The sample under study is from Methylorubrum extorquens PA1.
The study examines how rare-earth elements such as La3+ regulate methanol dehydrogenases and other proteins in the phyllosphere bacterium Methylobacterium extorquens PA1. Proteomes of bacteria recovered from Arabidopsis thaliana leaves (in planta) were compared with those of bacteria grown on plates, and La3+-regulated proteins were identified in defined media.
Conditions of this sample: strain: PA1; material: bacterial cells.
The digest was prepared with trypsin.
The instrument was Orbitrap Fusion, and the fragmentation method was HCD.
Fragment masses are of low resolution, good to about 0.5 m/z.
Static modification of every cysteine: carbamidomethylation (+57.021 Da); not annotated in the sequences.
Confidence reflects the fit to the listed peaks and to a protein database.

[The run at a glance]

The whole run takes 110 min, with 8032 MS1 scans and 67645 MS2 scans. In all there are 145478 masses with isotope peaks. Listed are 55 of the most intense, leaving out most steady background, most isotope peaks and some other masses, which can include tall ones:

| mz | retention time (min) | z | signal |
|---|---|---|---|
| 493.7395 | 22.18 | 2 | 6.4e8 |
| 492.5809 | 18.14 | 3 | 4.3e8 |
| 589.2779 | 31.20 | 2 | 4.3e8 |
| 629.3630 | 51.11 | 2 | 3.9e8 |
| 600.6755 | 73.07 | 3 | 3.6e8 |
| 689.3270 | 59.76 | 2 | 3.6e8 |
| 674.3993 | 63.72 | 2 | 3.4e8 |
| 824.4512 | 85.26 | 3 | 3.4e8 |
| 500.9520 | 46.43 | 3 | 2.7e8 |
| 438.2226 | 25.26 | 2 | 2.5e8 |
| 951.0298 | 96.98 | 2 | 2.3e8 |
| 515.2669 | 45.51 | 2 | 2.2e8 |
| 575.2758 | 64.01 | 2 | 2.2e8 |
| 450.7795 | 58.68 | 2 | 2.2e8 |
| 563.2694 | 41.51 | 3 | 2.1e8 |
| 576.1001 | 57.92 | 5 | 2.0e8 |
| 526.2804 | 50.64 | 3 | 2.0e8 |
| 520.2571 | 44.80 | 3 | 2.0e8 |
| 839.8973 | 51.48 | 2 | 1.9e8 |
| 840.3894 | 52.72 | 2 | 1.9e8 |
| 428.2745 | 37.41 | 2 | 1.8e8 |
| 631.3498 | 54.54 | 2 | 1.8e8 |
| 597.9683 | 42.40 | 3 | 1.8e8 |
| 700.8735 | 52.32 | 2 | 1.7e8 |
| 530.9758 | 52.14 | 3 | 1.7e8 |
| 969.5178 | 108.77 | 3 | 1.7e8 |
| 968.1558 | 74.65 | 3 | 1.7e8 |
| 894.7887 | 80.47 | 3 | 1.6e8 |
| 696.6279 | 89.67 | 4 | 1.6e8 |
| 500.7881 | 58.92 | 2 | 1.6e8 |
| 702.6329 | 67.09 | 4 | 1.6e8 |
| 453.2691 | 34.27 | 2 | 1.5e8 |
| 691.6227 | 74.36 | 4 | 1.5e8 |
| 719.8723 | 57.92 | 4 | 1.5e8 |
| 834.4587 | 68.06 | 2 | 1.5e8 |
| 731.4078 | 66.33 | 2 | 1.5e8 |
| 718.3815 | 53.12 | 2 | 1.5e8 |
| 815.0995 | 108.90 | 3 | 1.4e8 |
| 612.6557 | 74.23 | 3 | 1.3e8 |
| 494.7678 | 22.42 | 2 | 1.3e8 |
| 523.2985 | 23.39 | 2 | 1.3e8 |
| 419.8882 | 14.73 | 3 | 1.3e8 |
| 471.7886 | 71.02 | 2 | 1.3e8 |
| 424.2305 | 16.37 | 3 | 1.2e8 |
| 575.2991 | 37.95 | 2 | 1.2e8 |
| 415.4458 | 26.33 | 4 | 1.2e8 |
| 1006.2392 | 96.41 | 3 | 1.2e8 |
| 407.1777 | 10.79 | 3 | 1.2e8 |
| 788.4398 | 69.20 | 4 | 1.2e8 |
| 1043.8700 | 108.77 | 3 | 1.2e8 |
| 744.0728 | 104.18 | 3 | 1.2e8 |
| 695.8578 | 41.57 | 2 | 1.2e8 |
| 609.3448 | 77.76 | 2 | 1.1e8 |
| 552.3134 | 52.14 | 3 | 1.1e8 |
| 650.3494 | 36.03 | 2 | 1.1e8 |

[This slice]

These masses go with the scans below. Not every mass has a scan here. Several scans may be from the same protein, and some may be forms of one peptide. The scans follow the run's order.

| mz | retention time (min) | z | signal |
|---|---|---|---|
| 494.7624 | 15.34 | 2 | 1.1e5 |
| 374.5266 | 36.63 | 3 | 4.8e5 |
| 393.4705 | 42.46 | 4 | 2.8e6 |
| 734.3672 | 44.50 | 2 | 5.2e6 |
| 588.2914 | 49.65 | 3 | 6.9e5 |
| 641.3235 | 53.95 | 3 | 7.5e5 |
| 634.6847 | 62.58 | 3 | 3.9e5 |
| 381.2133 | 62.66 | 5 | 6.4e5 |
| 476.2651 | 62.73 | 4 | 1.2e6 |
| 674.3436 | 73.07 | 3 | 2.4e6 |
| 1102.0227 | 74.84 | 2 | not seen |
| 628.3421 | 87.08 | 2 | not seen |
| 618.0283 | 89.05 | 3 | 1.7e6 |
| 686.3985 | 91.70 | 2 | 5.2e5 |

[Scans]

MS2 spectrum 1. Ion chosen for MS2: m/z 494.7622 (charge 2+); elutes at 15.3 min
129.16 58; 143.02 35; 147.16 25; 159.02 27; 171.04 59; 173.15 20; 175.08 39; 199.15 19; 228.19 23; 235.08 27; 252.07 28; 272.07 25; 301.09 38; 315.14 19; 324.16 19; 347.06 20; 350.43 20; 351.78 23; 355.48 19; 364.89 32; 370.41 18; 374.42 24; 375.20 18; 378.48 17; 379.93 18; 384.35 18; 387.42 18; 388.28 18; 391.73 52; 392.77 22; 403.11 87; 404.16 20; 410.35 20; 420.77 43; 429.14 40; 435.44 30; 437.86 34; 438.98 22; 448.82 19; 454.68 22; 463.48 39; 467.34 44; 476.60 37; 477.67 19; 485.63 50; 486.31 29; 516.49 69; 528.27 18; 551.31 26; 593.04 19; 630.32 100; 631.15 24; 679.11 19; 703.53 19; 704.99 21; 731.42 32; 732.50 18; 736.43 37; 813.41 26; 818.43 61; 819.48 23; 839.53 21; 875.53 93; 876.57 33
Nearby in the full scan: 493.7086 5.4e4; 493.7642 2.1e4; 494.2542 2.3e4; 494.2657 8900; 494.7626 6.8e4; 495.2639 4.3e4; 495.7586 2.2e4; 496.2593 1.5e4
Likeliest peptide: IGSTNLNNR
Match probability: 0.99
Ions assigned:
129.16 58 (unassigned); 143.02 35 (a2); 147.16 25 (unassigned); 159.02 27 (unassigned); 171.04 59 (b2); 173.15 20 (unassigned); 175.08 39 (y1); 199.15 19 (unassigned); 228.19 23 (unassigned); 235.08 27 (unassigned); 252.07 28 (unassigned); 272.07 25 (y2-17); 301.09 38 (unassigned); 315.14 19 (unassigned); 324.16 19 (unassigned); 347.06 20 (unassigned); 350.43 20 (unassigned); 351.78 23 (unassigned); 355.48 19 (unassigned); 364.89 32 (unassigned); 370.41 18 (unassigned); 374.42 24 (unassigned); 375.20 18 (unassigned); 378.48 17 (unassigned); 379.93 18 (unassigned); 384.35 18 (unassigned); 387.42 18 (unassigned); 388.28 18 (unassigned); 391.73 52 (unassigned); 392.77 22 (unassigned); 403.11 87 (y3); 404.16 20 (y3 13C); 410.35 20 (unassigned); 420.77 43 (unassigned); 429.14 40 (unassigned); 435.44 30 (unassigned); 437.86 34 (unassigned); 438.98 22 (unassigned); 448.82 19 (unassigned); 454.68 22 (unassigned); 463.48 39 (unassigned); 467.34 44 (unassigned); 476.60 37 (unassigned); 477.67 19 (unassigned); 485.63 50 (precursor-18^2+); 486.31 29 (unassigned); 516.49 69 (y4); 528.27 18 (unassigned); 551.31 26 (unassigned); 593.04 19 (unassigned); 630.32 100 (y5); 631.15 24 (y5 13C); 679.11 19 (unassigned); 703.53 19 (unassigned); 704.99 21 (unassigned); 731.42 32 (y6); 732.50 18 (y6 13C); 736.43 37 (unassigned); 813.41 26 (unassigned); 818.43 61 (y7); 819.48 23 (y7 13C); 839.53 21 (unassigned); 875.53 93 (y8); 876.57 33 (y8 13C)

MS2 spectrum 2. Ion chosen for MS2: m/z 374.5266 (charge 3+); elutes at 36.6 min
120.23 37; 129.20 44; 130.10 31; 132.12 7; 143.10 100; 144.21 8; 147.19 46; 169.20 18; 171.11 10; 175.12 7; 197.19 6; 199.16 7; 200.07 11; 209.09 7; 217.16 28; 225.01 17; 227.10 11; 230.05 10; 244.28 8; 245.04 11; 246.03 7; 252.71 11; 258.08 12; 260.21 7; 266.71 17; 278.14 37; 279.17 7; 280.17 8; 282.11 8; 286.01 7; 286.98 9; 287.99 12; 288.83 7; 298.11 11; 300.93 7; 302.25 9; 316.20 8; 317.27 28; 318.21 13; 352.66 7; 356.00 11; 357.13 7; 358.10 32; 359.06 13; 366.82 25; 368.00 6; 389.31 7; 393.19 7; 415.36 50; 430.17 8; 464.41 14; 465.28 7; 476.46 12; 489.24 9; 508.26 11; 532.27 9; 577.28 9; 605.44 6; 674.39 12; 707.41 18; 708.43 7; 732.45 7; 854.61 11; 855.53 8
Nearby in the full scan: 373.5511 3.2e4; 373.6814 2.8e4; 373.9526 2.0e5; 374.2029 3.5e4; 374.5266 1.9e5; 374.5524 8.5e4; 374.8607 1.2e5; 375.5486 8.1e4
Likeliest peptide: GLPFAKDDMK
Match probability: 0.99
Ions assigned:
120.23 37 (F immonium); 129.20 44 (y1-18); 130.10 31 (unassigned); 132.12 7 (unassigned); 143.10 100 (a2); 144.21 8 (unassigned); 147.19 46 (y1); 169.20 18 (unassigned); 171.11 10 (b2); 175.12 7 (unassigned); 197.19 6 (y3^2+); 199.16 7 (unassigned); 200.07 11 (unassigned); 209.09 7 (unassigned); 217.16 28 (unassigned); 225.01 17 (unassigned); 227.10 11 (unassigned); 230.05 10 (unassigned); 244.28 8 (unassigned); 245.04 11 (unassigned); 246.03 7 (unassigned); 252.71 11 (unassigned); 258.08 12 (unassigned); 260.21 7 (y2-18); 266.71 17 (unassigned); 278.14 37 (y2); 279.17 7 (unassigned); 280.17 8 (unassigned); 282.11 8 (unassigned); 286.01 7 (unassigned); 286.98 9 (unassigned); 287.99 12 (unassigned); 288.83 7 (unassigned); 298.11 11 (unassigned); 300.93 7 (unassigned); 302.25 9 (unassigned); 316.20 8 (unassigned); 317.27 28 (unassigned); 318.21 13 (unassigned); 352.66 7 (unassigned); 356.00 11 (unassigned); 357.13 7 (unassigned); 358.10 32 (unassigned); 359.06 13 (unassigned); 366.82 25 (unassigned); 368.00 6 (unassigned); 389.31 7 (unassigned); 393.19 7 (y3); 415.36 50 (b4); 430.17 8 (unassigned); 464.41 14 (unassigned); 465.28 7 (unassigned); 476.46 12 (y8^2+); 489.24 9 (unassigned); 508.26 11 (y4); 532.27 9 (unassigned); 577.28 9 (unassigned); 605.44 6 (unassigned); 674.39 12 (unassigned); 707.41 18 (y6); 708.43 7 (y6 13C); 732.45 7 (unassigned); 854.61 11 (y7); 855.53 8 (y7 13C)

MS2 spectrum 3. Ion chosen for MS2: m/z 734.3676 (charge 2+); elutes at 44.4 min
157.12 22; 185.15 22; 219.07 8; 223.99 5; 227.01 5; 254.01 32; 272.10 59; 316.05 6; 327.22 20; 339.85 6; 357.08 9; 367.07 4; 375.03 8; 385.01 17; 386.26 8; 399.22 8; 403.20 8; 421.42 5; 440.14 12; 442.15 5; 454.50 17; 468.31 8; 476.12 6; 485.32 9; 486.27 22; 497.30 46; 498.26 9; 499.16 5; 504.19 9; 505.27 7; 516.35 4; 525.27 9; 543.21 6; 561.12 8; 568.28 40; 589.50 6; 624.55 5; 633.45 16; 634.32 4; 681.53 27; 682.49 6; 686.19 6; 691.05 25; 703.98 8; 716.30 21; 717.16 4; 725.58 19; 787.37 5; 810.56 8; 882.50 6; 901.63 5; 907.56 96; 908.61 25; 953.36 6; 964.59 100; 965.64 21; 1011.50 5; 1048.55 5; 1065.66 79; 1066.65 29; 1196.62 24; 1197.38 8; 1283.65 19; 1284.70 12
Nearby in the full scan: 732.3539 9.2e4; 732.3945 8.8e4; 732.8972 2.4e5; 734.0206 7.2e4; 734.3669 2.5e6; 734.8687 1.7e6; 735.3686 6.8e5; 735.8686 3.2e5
Likeliest peptide: SPSMTGPEIAGPAPR
Match probability: 0.99
Ions assigned:
157.12 22 (a2 or y1-18); 185.15 22 (b2); 219.07 8 (unassigned); 223.99 5 (unassigned); 227.01 5 (unassigned); 254.01 32 (b3-18 or y2-18); 272.10 59 (b3 or y2); 316.05 6 (unassigned); 327.22 20 (unassigned); 339.85 6 (unassigned); 357.08 9 (unassigned); 367.07 4 (unassigned); 375.03 8 (unassigned); 385.01 17 (unassigned); 386.26 8 (unassigned); 399.22 8 (unassigned); 403.20 8 (b4); 421.42 5 (unassigned); 440.14 12 (y4); 442.15 5 (unassigned); 454.50 17 (y9^2+); 468.31 8 (unassigned); 476.12 6 (unassigned); 485.32 9 (unassigned); 486.27 22 (b5-18); 497.30 46 (y5); 498.26 9 (y5 13C); 499.16 5 (unassigned); 504.19 9 (b5); 505.27 7 (unassigned); 516.35 4 (unassigned); 525.27 9 (unassigned); 543.21 6 (b6-18); 561.12 8 (b6); 568.28 40 (y6); 589.50 6 (unassigned); 624.55 5 (unassigned); 633.45 16 (y13-18^2+); 634.32 4 (unassigned); 681.53 27 (y7); 682.49 6 (y7 13C); 686.19 6 (unassigned); 691.05 25 (y14^2+); 703.98 8 (unassigned); 716.30 21 (unassigned); 717.16 4 (unassigned); 725.58 19 (precursor-18^2+); 787.37 5 (b8); 810.56 8 (y8); 882.50 6 (b9-18); 901.63 5 (unassigned); 907.56 96 (y9); 908.61 25 (y9 13C); 953.36 6 (b10-18); 964.59 100 (y10); 965.64 21 (y10 13C); 1011.50 5 (b11-17); 1048.55 5 (y11-17); 1065.66 79 (y11); 1066.65 29 (y11 13C); 1196.62 24 (y12 or b13); 1197.38 8 (unassigned); 1283.65 19 (y13); 1284.70 12 (y13 13C)

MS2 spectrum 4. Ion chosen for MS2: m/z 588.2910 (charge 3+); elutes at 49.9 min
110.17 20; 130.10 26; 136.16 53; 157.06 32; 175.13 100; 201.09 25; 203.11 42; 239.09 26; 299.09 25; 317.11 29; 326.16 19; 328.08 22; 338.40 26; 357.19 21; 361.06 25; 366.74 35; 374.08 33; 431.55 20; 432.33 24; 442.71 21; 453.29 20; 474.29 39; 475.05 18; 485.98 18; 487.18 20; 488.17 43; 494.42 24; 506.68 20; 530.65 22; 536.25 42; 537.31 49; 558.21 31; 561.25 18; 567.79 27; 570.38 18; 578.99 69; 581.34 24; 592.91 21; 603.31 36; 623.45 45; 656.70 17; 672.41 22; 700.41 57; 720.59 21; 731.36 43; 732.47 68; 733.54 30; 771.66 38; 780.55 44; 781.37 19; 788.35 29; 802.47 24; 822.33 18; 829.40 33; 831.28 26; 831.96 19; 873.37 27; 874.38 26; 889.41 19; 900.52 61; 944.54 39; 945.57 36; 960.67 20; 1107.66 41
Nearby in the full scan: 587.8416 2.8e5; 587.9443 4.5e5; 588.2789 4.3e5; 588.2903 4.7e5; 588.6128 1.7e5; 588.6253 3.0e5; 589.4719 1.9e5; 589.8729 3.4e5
Likeliest peptide: THVPTPVMAEYYAQR
Match probability: 0.99
Ions assigned:
110.17 20 (H immonium); 130.10 26 (unassigned); 136.16 53 (Y immonium); 157.06 32 (y1-18); 175.13 100 (y1); 201.09 25 (unassigned); 203.11 42 (unassigned); 239.09 26 (b2); 299.09 25 (unassigned); 317.11 29 (b6^2+); 326.16 19 (unassigned); 328.08 22 (unassigned); 338.40 26 (unassigned); 357.19 21 (y3-17); 361.06 25 (unassigned); 366.74 35 (b7^2+); 374.08 33 (y3); 431.55 20 (unassigned); 432.33 24 (b8^2+); 442.71 21 (unassigned); 453.29 20 (unassigned); 474.29 39 (unassigned); 475.05 18 (unassigned); 485.98 18 (unassigned); 487.18 20 (unassigned); 488.17 43 (unassigned); 494.42 24 (unassigned); 506.68 20 (unassigned); 530.65 22 (unassigned); 536.25 42 (b5); 537.31 49 (y4); 558.21 31 (unassigned); 561.25 18 (unassigned); 567.79 27 (unassigned); 570.38 18 (unassigned); 578.99 69 (unassigned); 581.34 24 (unassigned); 592.91 21 (unassigned); 603.31 36 (unassigned); 623.45 45 (unassigned); 656.70 17 (unassigned); 672.41 22 (unassigned); 700.41 57 (y5); 720.59 21 (unassigned); 731.36 43 (unassigned); 732.47 68 (b7); 733.54 30 (b7 13C); 771.66 38 (unassigned); 780.55 44 (unassigned); 781.37 19 (unassigned); 788.35 29 (unassigned); 802.47 24 (unassigned); 822.33 18 (unassigned); 829.40 33 (y6); 831.28 26 (unassigned); 831.96 19 (unassigned); 873.37 27 (unassigned); 874.38 26 (unassigned); 889.41 19 (unassigned); 900.52 61 (y7); 944.54 39 (unassigned); 945.57 36 (unassigned); 960.67 20 (unassigned); 1107.66 41 (unassigned)

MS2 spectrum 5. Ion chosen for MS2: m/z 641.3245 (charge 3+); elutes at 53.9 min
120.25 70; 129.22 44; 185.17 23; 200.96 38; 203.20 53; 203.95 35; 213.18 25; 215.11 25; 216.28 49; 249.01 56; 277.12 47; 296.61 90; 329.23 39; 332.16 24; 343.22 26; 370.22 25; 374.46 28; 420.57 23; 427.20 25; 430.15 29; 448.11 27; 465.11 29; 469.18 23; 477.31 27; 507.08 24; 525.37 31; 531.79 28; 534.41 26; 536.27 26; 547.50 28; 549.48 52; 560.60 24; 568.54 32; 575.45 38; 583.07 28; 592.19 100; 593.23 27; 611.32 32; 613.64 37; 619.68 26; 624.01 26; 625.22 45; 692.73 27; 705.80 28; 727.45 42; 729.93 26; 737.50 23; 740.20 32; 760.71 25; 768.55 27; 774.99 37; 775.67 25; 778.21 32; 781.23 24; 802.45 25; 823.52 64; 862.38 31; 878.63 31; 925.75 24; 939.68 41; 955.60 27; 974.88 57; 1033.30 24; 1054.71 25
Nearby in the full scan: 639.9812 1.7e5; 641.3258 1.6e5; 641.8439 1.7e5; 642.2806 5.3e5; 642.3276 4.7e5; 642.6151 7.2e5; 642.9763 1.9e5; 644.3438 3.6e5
Likeliest peptide: FEPGDEKEVSLVPYQGK
Match probability: 0.90
Ions assigned:
120.25 70 (unassigned); 129.22 44 (unassigned); 185.17 23 (unassigned); 200.96 38 (unassigned); 203.20 53 (unassigned); 203.95 35 (unassigned); 213.18 25 (unassigned); 215.11 25 (unassigned); 216.28 49 (unassigned); 249.01 56 (a2); 277.12 47 (b2); 296.61 90 (y5^2+); 329.23 39 (unassigned); 332.16 24 (y3); 343.22 26 (unassigned); 370.22 25 (unassigned); 374.46 28 (unassigned); 420.57 23 (unassigned); 427.20 25 (unassigned); 430.15 29 (unassigned); 448.11 27 (unassigned); 465.11 29 (unassigned); 469.18 23 (unassigned); 477.31 27 (unassigned); 507.08 24 (unassigned); 525.37 31 (unassigned); 531.79 28 (unassigned); 534.41 26 (unassigned); 536.27 26 (unassigned); 547.50 28 (unassigned); 549.48 52 (y15^3+); 560.60 24 (y10^2+); 568.54 32 (unassigned); 575.45 38 (unassigned); 583.07 28 (unassigned); 592.19 100 (y5); 593.23 27 (y5 13C); 611.32 32 (unassigned); 613.64 37 (unassigned); 619.68 26 (unassigned); 624.01 26 (unassigned); 625.22 45 (unassigned); 692.73 27 (unassigned); 705.80 28 (unassigned); 727.45 42 (unassigned); 729.93 26 (unassigned); 737.50 23 (y13-18^2+); 740.20 32 (unassigned); 760.71 25 (unassigned); 768.55 27 (unassigned); 774.99 37 (y14^2+); 775.67 25 (unassigned); 778.21 32 (unassigned); 781.23 24 (unassigned); 802.45 25 (unassigned); 823.52 64 (y15^2+); 862.38 31 (unassigned); 878.63 31 (unassigned); 925.75 24 (unassigned); 939.68 41 (unassigned); 955.60 27 (unassigned); 974.88 57 (unassigned); 1033.30 24 (unassigned); 1054.71 25 (unassigned)

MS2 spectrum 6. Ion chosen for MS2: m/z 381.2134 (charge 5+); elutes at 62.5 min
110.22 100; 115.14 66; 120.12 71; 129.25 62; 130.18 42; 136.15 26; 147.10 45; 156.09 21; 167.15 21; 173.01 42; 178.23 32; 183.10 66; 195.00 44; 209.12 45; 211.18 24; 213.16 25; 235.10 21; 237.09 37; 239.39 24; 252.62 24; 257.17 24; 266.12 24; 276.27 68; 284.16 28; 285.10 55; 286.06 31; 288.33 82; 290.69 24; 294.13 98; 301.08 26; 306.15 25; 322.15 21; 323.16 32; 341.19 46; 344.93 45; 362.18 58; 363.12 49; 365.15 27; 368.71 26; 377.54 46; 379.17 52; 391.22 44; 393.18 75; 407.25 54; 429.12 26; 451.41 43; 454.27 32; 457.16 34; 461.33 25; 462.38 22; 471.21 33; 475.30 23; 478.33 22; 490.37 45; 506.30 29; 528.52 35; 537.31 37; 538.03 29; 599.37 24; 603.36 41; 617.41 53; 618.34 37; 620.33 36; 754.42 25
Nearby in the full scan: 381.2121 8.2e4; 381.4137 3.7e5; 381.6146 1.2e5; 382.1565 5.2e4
Likeliest peptide: IGVHVPLIGDFHYIGHK
Match probability: 0.99
Ions assigned:
110.22 100 (H immonium); 115.14 66 (unassigned); 120.12 71 (F immonium); 129.25 62 (unassigned); 130.18 42 (unassigned); 136.15 26 (Y immonium); 147.10 45 (y1); 156.09 21 (unassigned); 167.15 21 (unassigned); 173.01 42 (unassigned); 178.23 32 (unassigned); 183.10 66 (unassigned); 195.00 44 (unassigned); 209.12 45 (unassigned); 211.18 24 (unassigned); 213.16 25 (unassigned); 235.10 21 (unassigned); 237.09 37 (unassigned); 239.39 24 (unassigned); 252.62 24 (unassigned); 257.17 24 (unassigned); 266.12 24 (y2-18); 276.27 68 (unassigned); 284.16 28 (y2); 285.10 55 (unassigned); 286.06 31 (unassigned); 288.33 82 (unassigned); 290.69 24 (unassigned); 294.13 98 (unassigned); 301.08 26 (unassigned); 306.15 25 (unassigned); 322.15 21 (unassigned); 323.16 32 (y3-18); 341.19 46 (y3); 344.93 45 (unassigned); 362.18 58 (unassigned); 363.12 49 (unassigned); 365.15 27 (unassigned); 368.71 26 (unassigned); 377.54 46 (unassigned); 379.17 52 (unassigned); 391.22 44 (unassigned); 393.18 75 (unassigned); 407.25 54 (b4); 429.12 26 (unassigned); 451.41 43 (unassigned); 454.27 32 (y4); 457.16 34 (unassigned); 461.33 25 (unassigned); 462.38 22 (unassigned); 471.21 33 (unassigned); 475.30 23 (unassigned); 478.33 22 (a5); 490.37 45 (unassigned); 506.30 29 (b5); 528.52 35 (unassigned); 537.31 37 (y9^2+); 538.03 29 (unassigned); 599.37 24 (y5-18); 603.36 41 (b6); 617.41 53 (y5); 618.34 37 (unassigned); 620.33 36 (unassigned); 754.42 25 (y6)

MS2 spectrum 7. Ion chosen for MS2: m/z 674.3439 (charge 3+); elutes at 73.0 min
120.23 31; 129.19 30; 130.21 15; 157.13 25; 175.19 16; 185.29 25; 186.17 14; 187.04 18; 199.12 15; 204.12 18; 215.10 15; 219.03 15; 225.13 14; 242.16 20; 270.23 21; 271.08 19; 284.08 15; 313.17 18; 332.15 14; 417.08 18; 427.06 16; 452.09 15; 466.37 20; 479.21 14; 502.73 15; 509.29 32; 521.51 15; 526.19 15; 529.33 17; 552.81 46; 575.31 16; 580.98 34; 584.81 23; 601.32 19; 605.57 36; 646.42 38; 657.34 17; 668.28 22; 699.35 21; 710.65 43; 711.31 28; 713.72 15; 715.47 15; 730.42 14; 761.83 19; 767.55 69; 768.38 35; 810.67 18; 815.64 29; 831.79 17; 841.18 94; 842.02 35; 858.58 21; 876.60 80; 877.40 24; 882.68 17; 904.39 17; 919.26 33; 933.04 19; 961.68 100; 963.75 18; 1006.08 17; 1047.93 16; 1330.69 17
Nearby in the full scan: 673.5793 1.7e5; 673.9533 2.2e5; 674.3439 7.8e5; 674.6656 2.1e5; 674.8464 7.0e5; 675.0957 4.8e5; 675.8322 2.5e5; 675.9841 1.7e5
Likeliest peptide: VGLAFIEMREPGPDGTFGK
Match probability: 0.99
Ions assigned:
120.23 31 (F immonium); 129.19 30 (a2 or y1-18); 130.21 15 (unassigned); 157.13 25 (b2); 175.19 16 (unassigned); 185.29 25 (unassigned); 186.17 14 (unassigned); 187.04 18 (y2-17); 199.12 15 (unassigned); 204.12 18 (y2); 215.10 15 (unassigned); 219.03 15 (unassigned); 225.13 14 (unassigned); 242.16 20 (a3); 270.23 21 (b3); 271.08 19 (unassigned); 284.08 15 (unassigned); 313.17 18 (unassigned); 332.15 14 (unassigned); 417.08 18 (unassigned); 427.06 16 (unassigned); 452.09 15 (y4); 466.37 20 (unassigned); 479.21 14 (unassigned); 502.73 15 (y10^2+); 509.29 32 (y5); 521.51 15 (unassigned); 526.19 15 (unassigned); 529.33 17 (unassigned); 552.81 46 (unassigned); 575.31 16 (unassigned); 580.98 34 (y11^2+); 584.81 23 (y16^3+); 601.32 19 (b6); 605.57 36 (unassigned); 646.42 38 (y12^2+); 657.34 17 (unassigned); 668.28 22 (unassigned); 699.35 21 (b13^2+); 710.65 43 (y13^2+); 711.31 28 (unassigned); 713.72 15 (unassigned); 715.47 15 (unassigned); 730.42 14 (b7); 761.83 19 (unassigned); 767.55 69 (y14^2+); 768.38 35 (unassigned); 810.67 18 (unassigned); 815.64 29 (unassigned); 831.79 17 (unassigned); 841.18 94 (y15^2+); 842.02 35 (unassigned); 858.58 21 (unassigned); 876.60 80 (y16^2+); 877.40 24 (unassigned); 882.68 17 (unassigned); 904.39 17 (unassigned); 919.26 33 (unassigned); 933.04 19 (y17^2+); 961.68 100 (y18^2+); 963.75 18 (unassigned); 1006.08 17 (unassigned); 1047.93 16 (unassigned); 1330.69 17 (unassigned)

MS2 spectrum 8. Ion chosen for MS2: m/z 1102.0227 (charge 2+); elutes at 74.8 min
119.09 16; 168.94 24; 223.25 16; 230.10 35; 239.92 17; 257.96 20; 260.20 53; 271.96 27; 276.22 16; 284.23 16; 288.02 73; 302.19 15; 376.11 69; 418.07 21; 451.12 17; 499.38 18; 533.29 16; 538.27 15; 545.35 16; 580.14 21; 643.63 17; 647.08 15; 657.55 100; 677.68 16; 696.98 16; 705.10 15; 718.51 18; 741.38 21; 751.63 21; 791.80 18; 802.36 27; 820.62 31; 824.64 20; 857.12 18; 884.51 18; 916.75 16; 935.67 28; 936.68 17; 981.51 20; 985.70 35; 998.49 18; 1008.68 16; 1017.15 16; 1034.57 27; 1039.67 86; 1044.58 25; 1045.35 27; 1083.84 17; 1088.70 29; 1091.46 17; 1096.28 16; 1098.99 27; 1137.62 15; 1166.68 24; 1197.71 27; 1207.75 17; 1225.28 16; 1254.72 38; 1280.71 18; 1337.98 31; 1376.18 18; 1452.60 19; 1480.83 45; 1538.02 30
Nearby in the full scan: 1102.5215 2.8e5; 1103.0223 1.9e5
Likeliest peptide: TWYSQGPEGYVDYPALTQK
Match probability: 0.99
Ions assigned:
119.09 16 (unassigned); 168.94 24 (unassigned); 223.25 16 (unassigned); 230.10 35 (unassigned); 239.92 17 (unassigned); 257.96 20 (unassigned); 260.20 53 (a2); 271.96 27 (unassigned); 276.22 16 (unassigned); 284.23 16 (unassigned); 288.02 73 (b2); 302.19 15 (unassigned); 376.11 69 (y3); 418.07 21 (unassigned); 451.12 17 (b3); 499.38 18 (unassigned); 533.29 16 (unassigned); 538.27 15 (b4); 545.35 16 (unassigned); 580.14 21 (unassigned); 643.63 17 (unassigned); 647.08 15 (unassigned); 657.55 100 (y6); 677.68 16 (unassigned); 696.98 16 (unassigned); 705.10 15 (unassigned); 718.51 18 (unassigned); 741.38 21 (unassigned); 751.63 21 (unassigned); 791.80 18 (unassigned); 802.36 27 (b7-18); 820.62 31 (y7); 824.64 20 (unassigned); 857.12 18 (unassigned); 884.51 18 (unassigned); 916.75 16 (unassigned); 935.67 28 (y8); 936.68 17 (y8 13C); 981.51 20 (unassigned); 985.70 35 (unassigned); 998.49 18 (unassigned); 1008.68 16 (unassigned); 1017.15 16 (unassigned); 1034.57 27 (y9); 1039.67 86 (unassigned); 1044.58 25 (unassigned); 1045.35 27 (unassigned); 1083.84 17 (unassigned); 1088.70 29 (unassigned); 1091.46 17 (unassigned); 1096.28 16 (unassigned); 1098.99 27 (unassigned); 1137.62 15 (unassigned); 1166.68 24 (unassigned); 1197.71 27 (y10); 1207.75 17 (unassigned); 1225.28 16 (unassigned); 1254.72 38 (y11); 1280.71 18 (unassigned); 1337.98 31 (unassigned); 1376.18 18 (unassigned); 1452.60 19 (unassigned); 1480.83 45 (y13); 1538.02 30 (y14)

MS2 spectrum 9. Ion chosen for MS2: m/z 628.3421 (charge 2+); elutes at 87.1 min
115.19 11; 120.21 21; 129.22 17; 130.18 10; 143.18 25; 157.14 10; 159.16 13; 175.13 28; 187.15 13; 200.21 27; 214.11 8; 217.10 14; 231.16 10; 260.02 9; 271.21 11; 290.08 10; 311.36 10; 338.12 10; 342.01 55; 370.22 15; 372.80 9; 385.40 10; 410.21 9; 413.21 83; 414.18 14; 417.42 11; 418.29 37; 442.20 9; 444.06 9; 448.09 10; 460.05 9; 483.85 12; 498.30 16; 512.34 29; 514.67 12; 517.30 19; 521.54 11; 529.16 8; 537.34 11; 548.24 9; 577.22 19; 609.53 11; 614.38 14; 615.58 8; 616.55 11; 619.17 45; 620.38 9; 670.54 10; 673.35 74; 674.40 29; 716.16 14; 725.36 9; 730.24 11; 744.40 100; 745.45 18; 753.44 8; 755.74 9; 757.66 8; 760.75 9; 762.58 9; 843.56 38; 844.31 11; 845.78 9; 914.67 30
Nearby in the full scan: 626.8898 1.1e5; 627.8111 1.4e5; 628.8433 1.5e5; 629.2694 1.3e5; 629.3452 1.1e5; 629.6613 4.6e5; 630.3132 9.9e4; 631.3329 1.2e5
Likeliest peptide: [+43.0058]-VAQAVAGVVGADR
Match probability: 0.90
Ions assigned:
115.19 11 (a1); 120.21 21 (unassigned); 129.22 17 (unassigned); 130.18 10 (unassigned); 143.18 25 (b1); 157.14 10 (y1-18); 159.16 13 (unassigned); 175.13 28 (y1); 187.15 13 (unassigned); 200.21 27 (unassigned); 214.11 8 (b2); 217.10 14 (unassigned); 231.16 10 (unassigned); 260.02 9 (unassigned); 271.21 11 (unassigned); 290.08 10 (y2); 311.36 10 (unassigned); 338.12 10 (unassigned); 342.01 55 (b3); 370.22 15 (unassigned); 372.80 9 (y8^2+); 385.40 10 (unassigned); 410.21 9 (unassigned); 413.21 83 (b4); 414.18 14 (b4 13C); 417.42 11 (unassigned); 418.29 37 (y4); 442.20 9 (unassigned); 444.06 9 (unassigned); 448.09 10 (unassigned); 460.05 9 (unassigned); 483.85 12 (unassigned); 498.30 16 (unassigned); 512.34 29 (b5); 514.67 12 (unassigned); 517.30 19 (y5); 521.54 11 (unassigned); 529.16 8 (unassigned); 537.34 11 (unassigned); 548.24 9 (unassigned); 577.22 19 (unassigned); 609.53 11 (unassigned); 614.38 14 (unassigned); 615.58 8 (unassigned); 616.55 11 (unassigned); 619.17 45 (precursor-18^2+); 620.38 9 (unassigned); 670.54 10 (unassigned); 673.35 74 (y7); 674.40 29 (y7 13C); 716.16 14 (unassigned); 725.36 9 (unassigned); 730.24 11 (unassigned); 744.40 100 (y8); 745.45 18 (y8 13C); 753.44 8 (unassigned); 755.74 9 (unassigned); 757.66 8 (unassigned); 760.75 9 (unassigned); 762.58 9 (unassigned); 843.56 38 (y9); 844.31 11 (unassigned); 845.78 9 (unassigned); 914.67 30 (y10)

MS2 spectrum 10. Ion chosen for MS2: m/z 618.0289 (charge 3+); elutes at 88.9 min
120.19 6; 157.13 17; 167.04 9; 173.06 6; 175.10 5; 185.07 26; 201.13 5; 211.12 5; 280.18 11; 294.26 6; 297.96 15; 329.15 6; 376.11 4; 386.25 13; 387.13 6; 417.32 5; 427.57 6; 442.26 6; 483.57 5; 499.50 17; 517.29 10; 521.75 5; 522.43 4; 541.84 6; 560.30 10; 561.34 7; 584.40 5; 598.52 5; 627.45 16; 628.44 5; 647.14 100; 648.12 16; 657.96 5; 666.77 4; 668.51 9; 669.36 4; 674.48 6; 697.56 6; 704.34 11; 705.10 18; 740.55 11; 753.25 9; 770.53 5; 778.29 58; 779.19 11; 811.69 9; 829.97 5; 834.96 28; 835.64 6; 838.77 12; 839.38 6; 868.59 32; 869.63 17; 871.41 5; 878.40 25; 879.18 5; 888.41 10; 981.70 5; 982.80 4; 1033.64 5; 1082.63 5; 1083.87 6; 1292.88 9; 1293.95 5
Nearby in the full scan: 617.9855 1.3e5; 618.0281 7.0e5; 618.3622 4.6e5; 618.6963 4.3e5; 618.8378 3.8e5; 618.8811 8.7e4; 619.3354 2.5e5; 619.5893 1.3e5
Likeliest peptide: PSIFDPITLGALKLPNR
Match probability: 0.99
Ions assigned:
120.19 6 (F immonium); 157.13 17 (a2 or y1-18); 167.04 9 (b2-18); 173.06 6 (unassigned); 175.10 5 (y1); 185.07 26 (b2); 201.13 5 (unassigned); 211.12 5 (unassigned); 280.18 11 (b3-18); 294.26 6 (unassigned); 297.96 15 (unassigned); 329.15 6 (unassigned); 376.11 4 (unassigned); 386.25 13 (y3); 387.13 6 (unassigned); 417.32 5 (a4); 427.57 6 (unassigned); 442.26 6 (unassigned); 483.57 5 (unassigned); 499.50 17 (y4); 517.29 10 (unassigned); 521.75 5 (unassigned); 522.43 4 (unassigned); 541.84 6 (y10^2+); 560.30 10 (b5); 561.34 7 (unassigned); 584.40 5 (unassigned); 598.52 5 (y11^2+); 627.45 16 (y5); 628.44 5 (y5 13C); 647.14 100 (y12^2+); 648.12 16 (unassigned); 657.96 5 (unassigned); 666.77 4 (unassigned); 668.51 9 (b13-18^2+); 669.36 4 (unassigned); 674.48 6 (unassigned); 697.56 6 (unassigned); 704.34 11 (y13^2+); 705.10 18 (unassigned); 740.55 11 (y6); 753.25 9 (unassigned); 770.53 5 (b7); 778.29 58 (y14^2+); 779.19 11 (unassigned); 811.69 9 (y7); 829.97 5 (unassigned); 834.96 28 (y15^2+); 835.64 6 (unassigned); 838.77 12 (unassigned); 839.38 6 (unassigned); 868.59 32 (y8); 869.63 17 (y8 13C); 871.41 5 (b8); 878.40 25 (y16^2+); 879.18 5 (unassigned); 888.41 10 (unassigned); 981.70 5 (y9); 982.80 4 (y9 13C); 1033.64 5 (unassigned); 1082.63 5 (y10); 1083.87 6 (unassigned); 1292.88 9 (y12); 1293.95 5 (y12 13C)

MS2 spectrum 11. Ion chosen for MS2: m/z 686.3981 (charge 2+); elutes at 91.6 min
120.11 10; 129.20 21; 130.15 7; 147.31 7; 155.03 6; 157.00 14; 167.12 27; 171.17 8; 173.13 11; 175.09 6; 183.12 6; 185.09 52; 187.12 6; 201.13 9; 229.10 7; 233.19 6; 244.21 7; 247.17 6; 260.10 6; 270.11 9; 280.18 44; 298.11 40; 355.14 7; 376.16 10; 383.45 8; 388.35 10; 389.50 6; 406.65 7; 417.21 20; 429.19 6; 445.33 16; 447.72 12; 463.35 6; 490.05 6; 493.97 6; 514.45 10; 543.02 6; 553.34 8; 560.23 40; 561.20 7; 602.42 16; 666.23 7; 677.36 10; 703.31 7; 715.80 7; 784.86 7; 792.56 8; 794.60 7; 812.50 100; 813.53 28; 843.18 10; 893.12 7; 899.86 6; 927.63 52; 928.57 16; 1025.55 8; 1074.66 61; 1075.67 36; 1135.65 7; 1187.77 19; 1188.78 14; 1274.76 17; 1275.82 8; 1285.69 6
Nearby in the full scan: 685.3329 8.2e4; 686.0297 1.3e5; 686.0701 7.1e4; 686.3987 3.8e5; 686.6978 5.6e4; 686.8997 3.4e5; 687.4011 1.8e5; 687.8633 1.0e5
Against scan 10, this peptide measures about 480.28 Da lighter. The peaks in common include that scan's b2 and b5. Shifted by that mass: scan 10's y5 to 147.31 (y1 here), y6 to 260.10 (y2 here), y8 to 388.35 (y4 here), y10 to 602.42 (y6 here), y12 to 812.50 (y8 here).
Likeliest peptide: PSIFDPITLGALK
Match probability: 0.99
Ions assigned:
120.11 10 (F immonium); 129.20 21 (y1-18); 130.15 7 (unassigned); 147.31 7 (y1); 155.03 6 (unassigned); 157.00 14 (a2); 167.12 27 (b2-18); 171.17 8 (unassigned); 173.13 11 (unassigned); 175.09 6 (unassigned); 183.12 6 (unassigned); 185.09 52 (b2); 187.12 6 (unassigned); 201.13 9 (unassigned); 229.10 7 (unassigned); 233.19 6 (unassigned); 244.21 7 (unassigned); 247.17 6 (unassigned); 260.10 6 (y2); 270.11 9 (a3); 280.18 44 (b3-18); 298.11 40 (b3); 355.14 7 (unassigned); 376.16 10 (unassigned); 383.45 8 (unassigned); 388.35 10 (y4); 389.50 6 (unassigned); 406.65 7 (unassigned); 417.21 20 (a4); 429.19 6 (unassigned); 445.33 16 (b4); 447.72 12 (unassigned); 463.35 6 (unassigned); 490.05 6 (unassigned); 493.97 6 (unassigned); 514.45 10 (unassigned); 543.02 6 (unassigned); 553.34 8 (unassigned); 560.23 40 (b5); 561.20 7 (b5 13C); 602.42 16 (y6); 666.23 7 (unassigned); 677.36 10 (precursor-18^2+); 703.31 7 (unassigned); 715.80 7 (unassigned); 784.86 7 (unassigned); 792.56 8 (unassigned); 794.60 7 (y8-18); 812.50 100 (y8); 813.53 28 (y8 13C); 843.18 10 (unassigned); 893.12 7 (unassigned); 899.86 6 (unassigned); 927.63 52 (y9); 928.57 16 (y9 13C); 1025.55 8 (unassigned); 1074.66 61 (y10); 1075.67 36 (y10 13C); 1135.65 7 (unassigned); 1187.77 19 (y11); 1188.78 14 (y11 13C); 1274.76 17 (y12); 1275.82 8 (y12 13C); 1285.69 6 (unassigned)

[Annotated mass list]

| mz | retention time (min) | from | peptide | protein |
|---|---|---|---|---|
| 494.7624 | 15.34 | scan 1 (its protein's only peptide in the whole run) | IGSTNLNNR | Phospholipase D (A0AAX3WD57) (rests on one peptide) |
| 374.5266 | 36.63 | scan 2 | GLPFAKDDMK | Alkene reductase (A0A2N9AT55) |
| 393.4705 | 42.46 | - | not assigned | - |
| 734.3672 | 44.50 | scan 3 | SPSMTGPEIAGPAPR | ispG |
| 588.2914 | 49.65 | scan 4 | THVPTPVMAEYYAQR | Alkene reductase (A0A2N9AT55) |
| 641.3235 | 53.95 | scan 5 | FEPGDEKEVSLVPYQGK | ureB |
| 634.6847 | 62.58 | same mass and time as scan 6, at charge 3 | IGVHVPLIGDFHYIGHK | ispG |
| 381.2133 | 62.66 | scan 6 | IGVHVPLIGDFHYIGHK | ispG |
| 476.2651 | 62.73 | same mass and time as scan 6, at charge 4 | IGVHVPLIGDFHYIGHK | ispG |
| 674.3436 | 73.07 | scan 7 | VGLAFIEMREPGPDGTFGK | Alkene reductase (A0A2N9AT55) |
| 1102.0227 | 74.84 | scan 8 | TWYSQGPEGYVDYPALTQK | Alkene reductase (A0A2N9AT55) |
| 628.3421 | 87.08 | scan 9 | [+43.0058]-VAQAVAGVVGADR | Alkene reductase (A0A2N9AT55) |
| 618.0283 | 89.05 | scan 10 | PSIFDPITLGALKLPNR | Alkene reductase (A0A2N9AT55) |
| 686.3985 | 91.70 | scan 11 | PSIFDPITLGALK | Alkene reductase (A0A2N9AT55) |

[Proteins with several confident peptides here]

- Scans 2, 4, 7, 8, 9, 10 and 11: 7 peptides of Alkene reductase (KEC54_11700, A0A2N9AT55, Methylorubrum extorquens). These scans cover residues 2-18, 32-46, 209-221, 254-272 and 332-360 of its 362 residues.
- Scans 3 and 6: 2 peptides of 4-hydroxy-3-methylbut-2-en-1-yl diphosphate synthase (flavodoxin) (ispG, A0A2N9AUL0, Methylorubrum extorquens). These scans cover residues 18-32 and 109-125 of its 442 residues.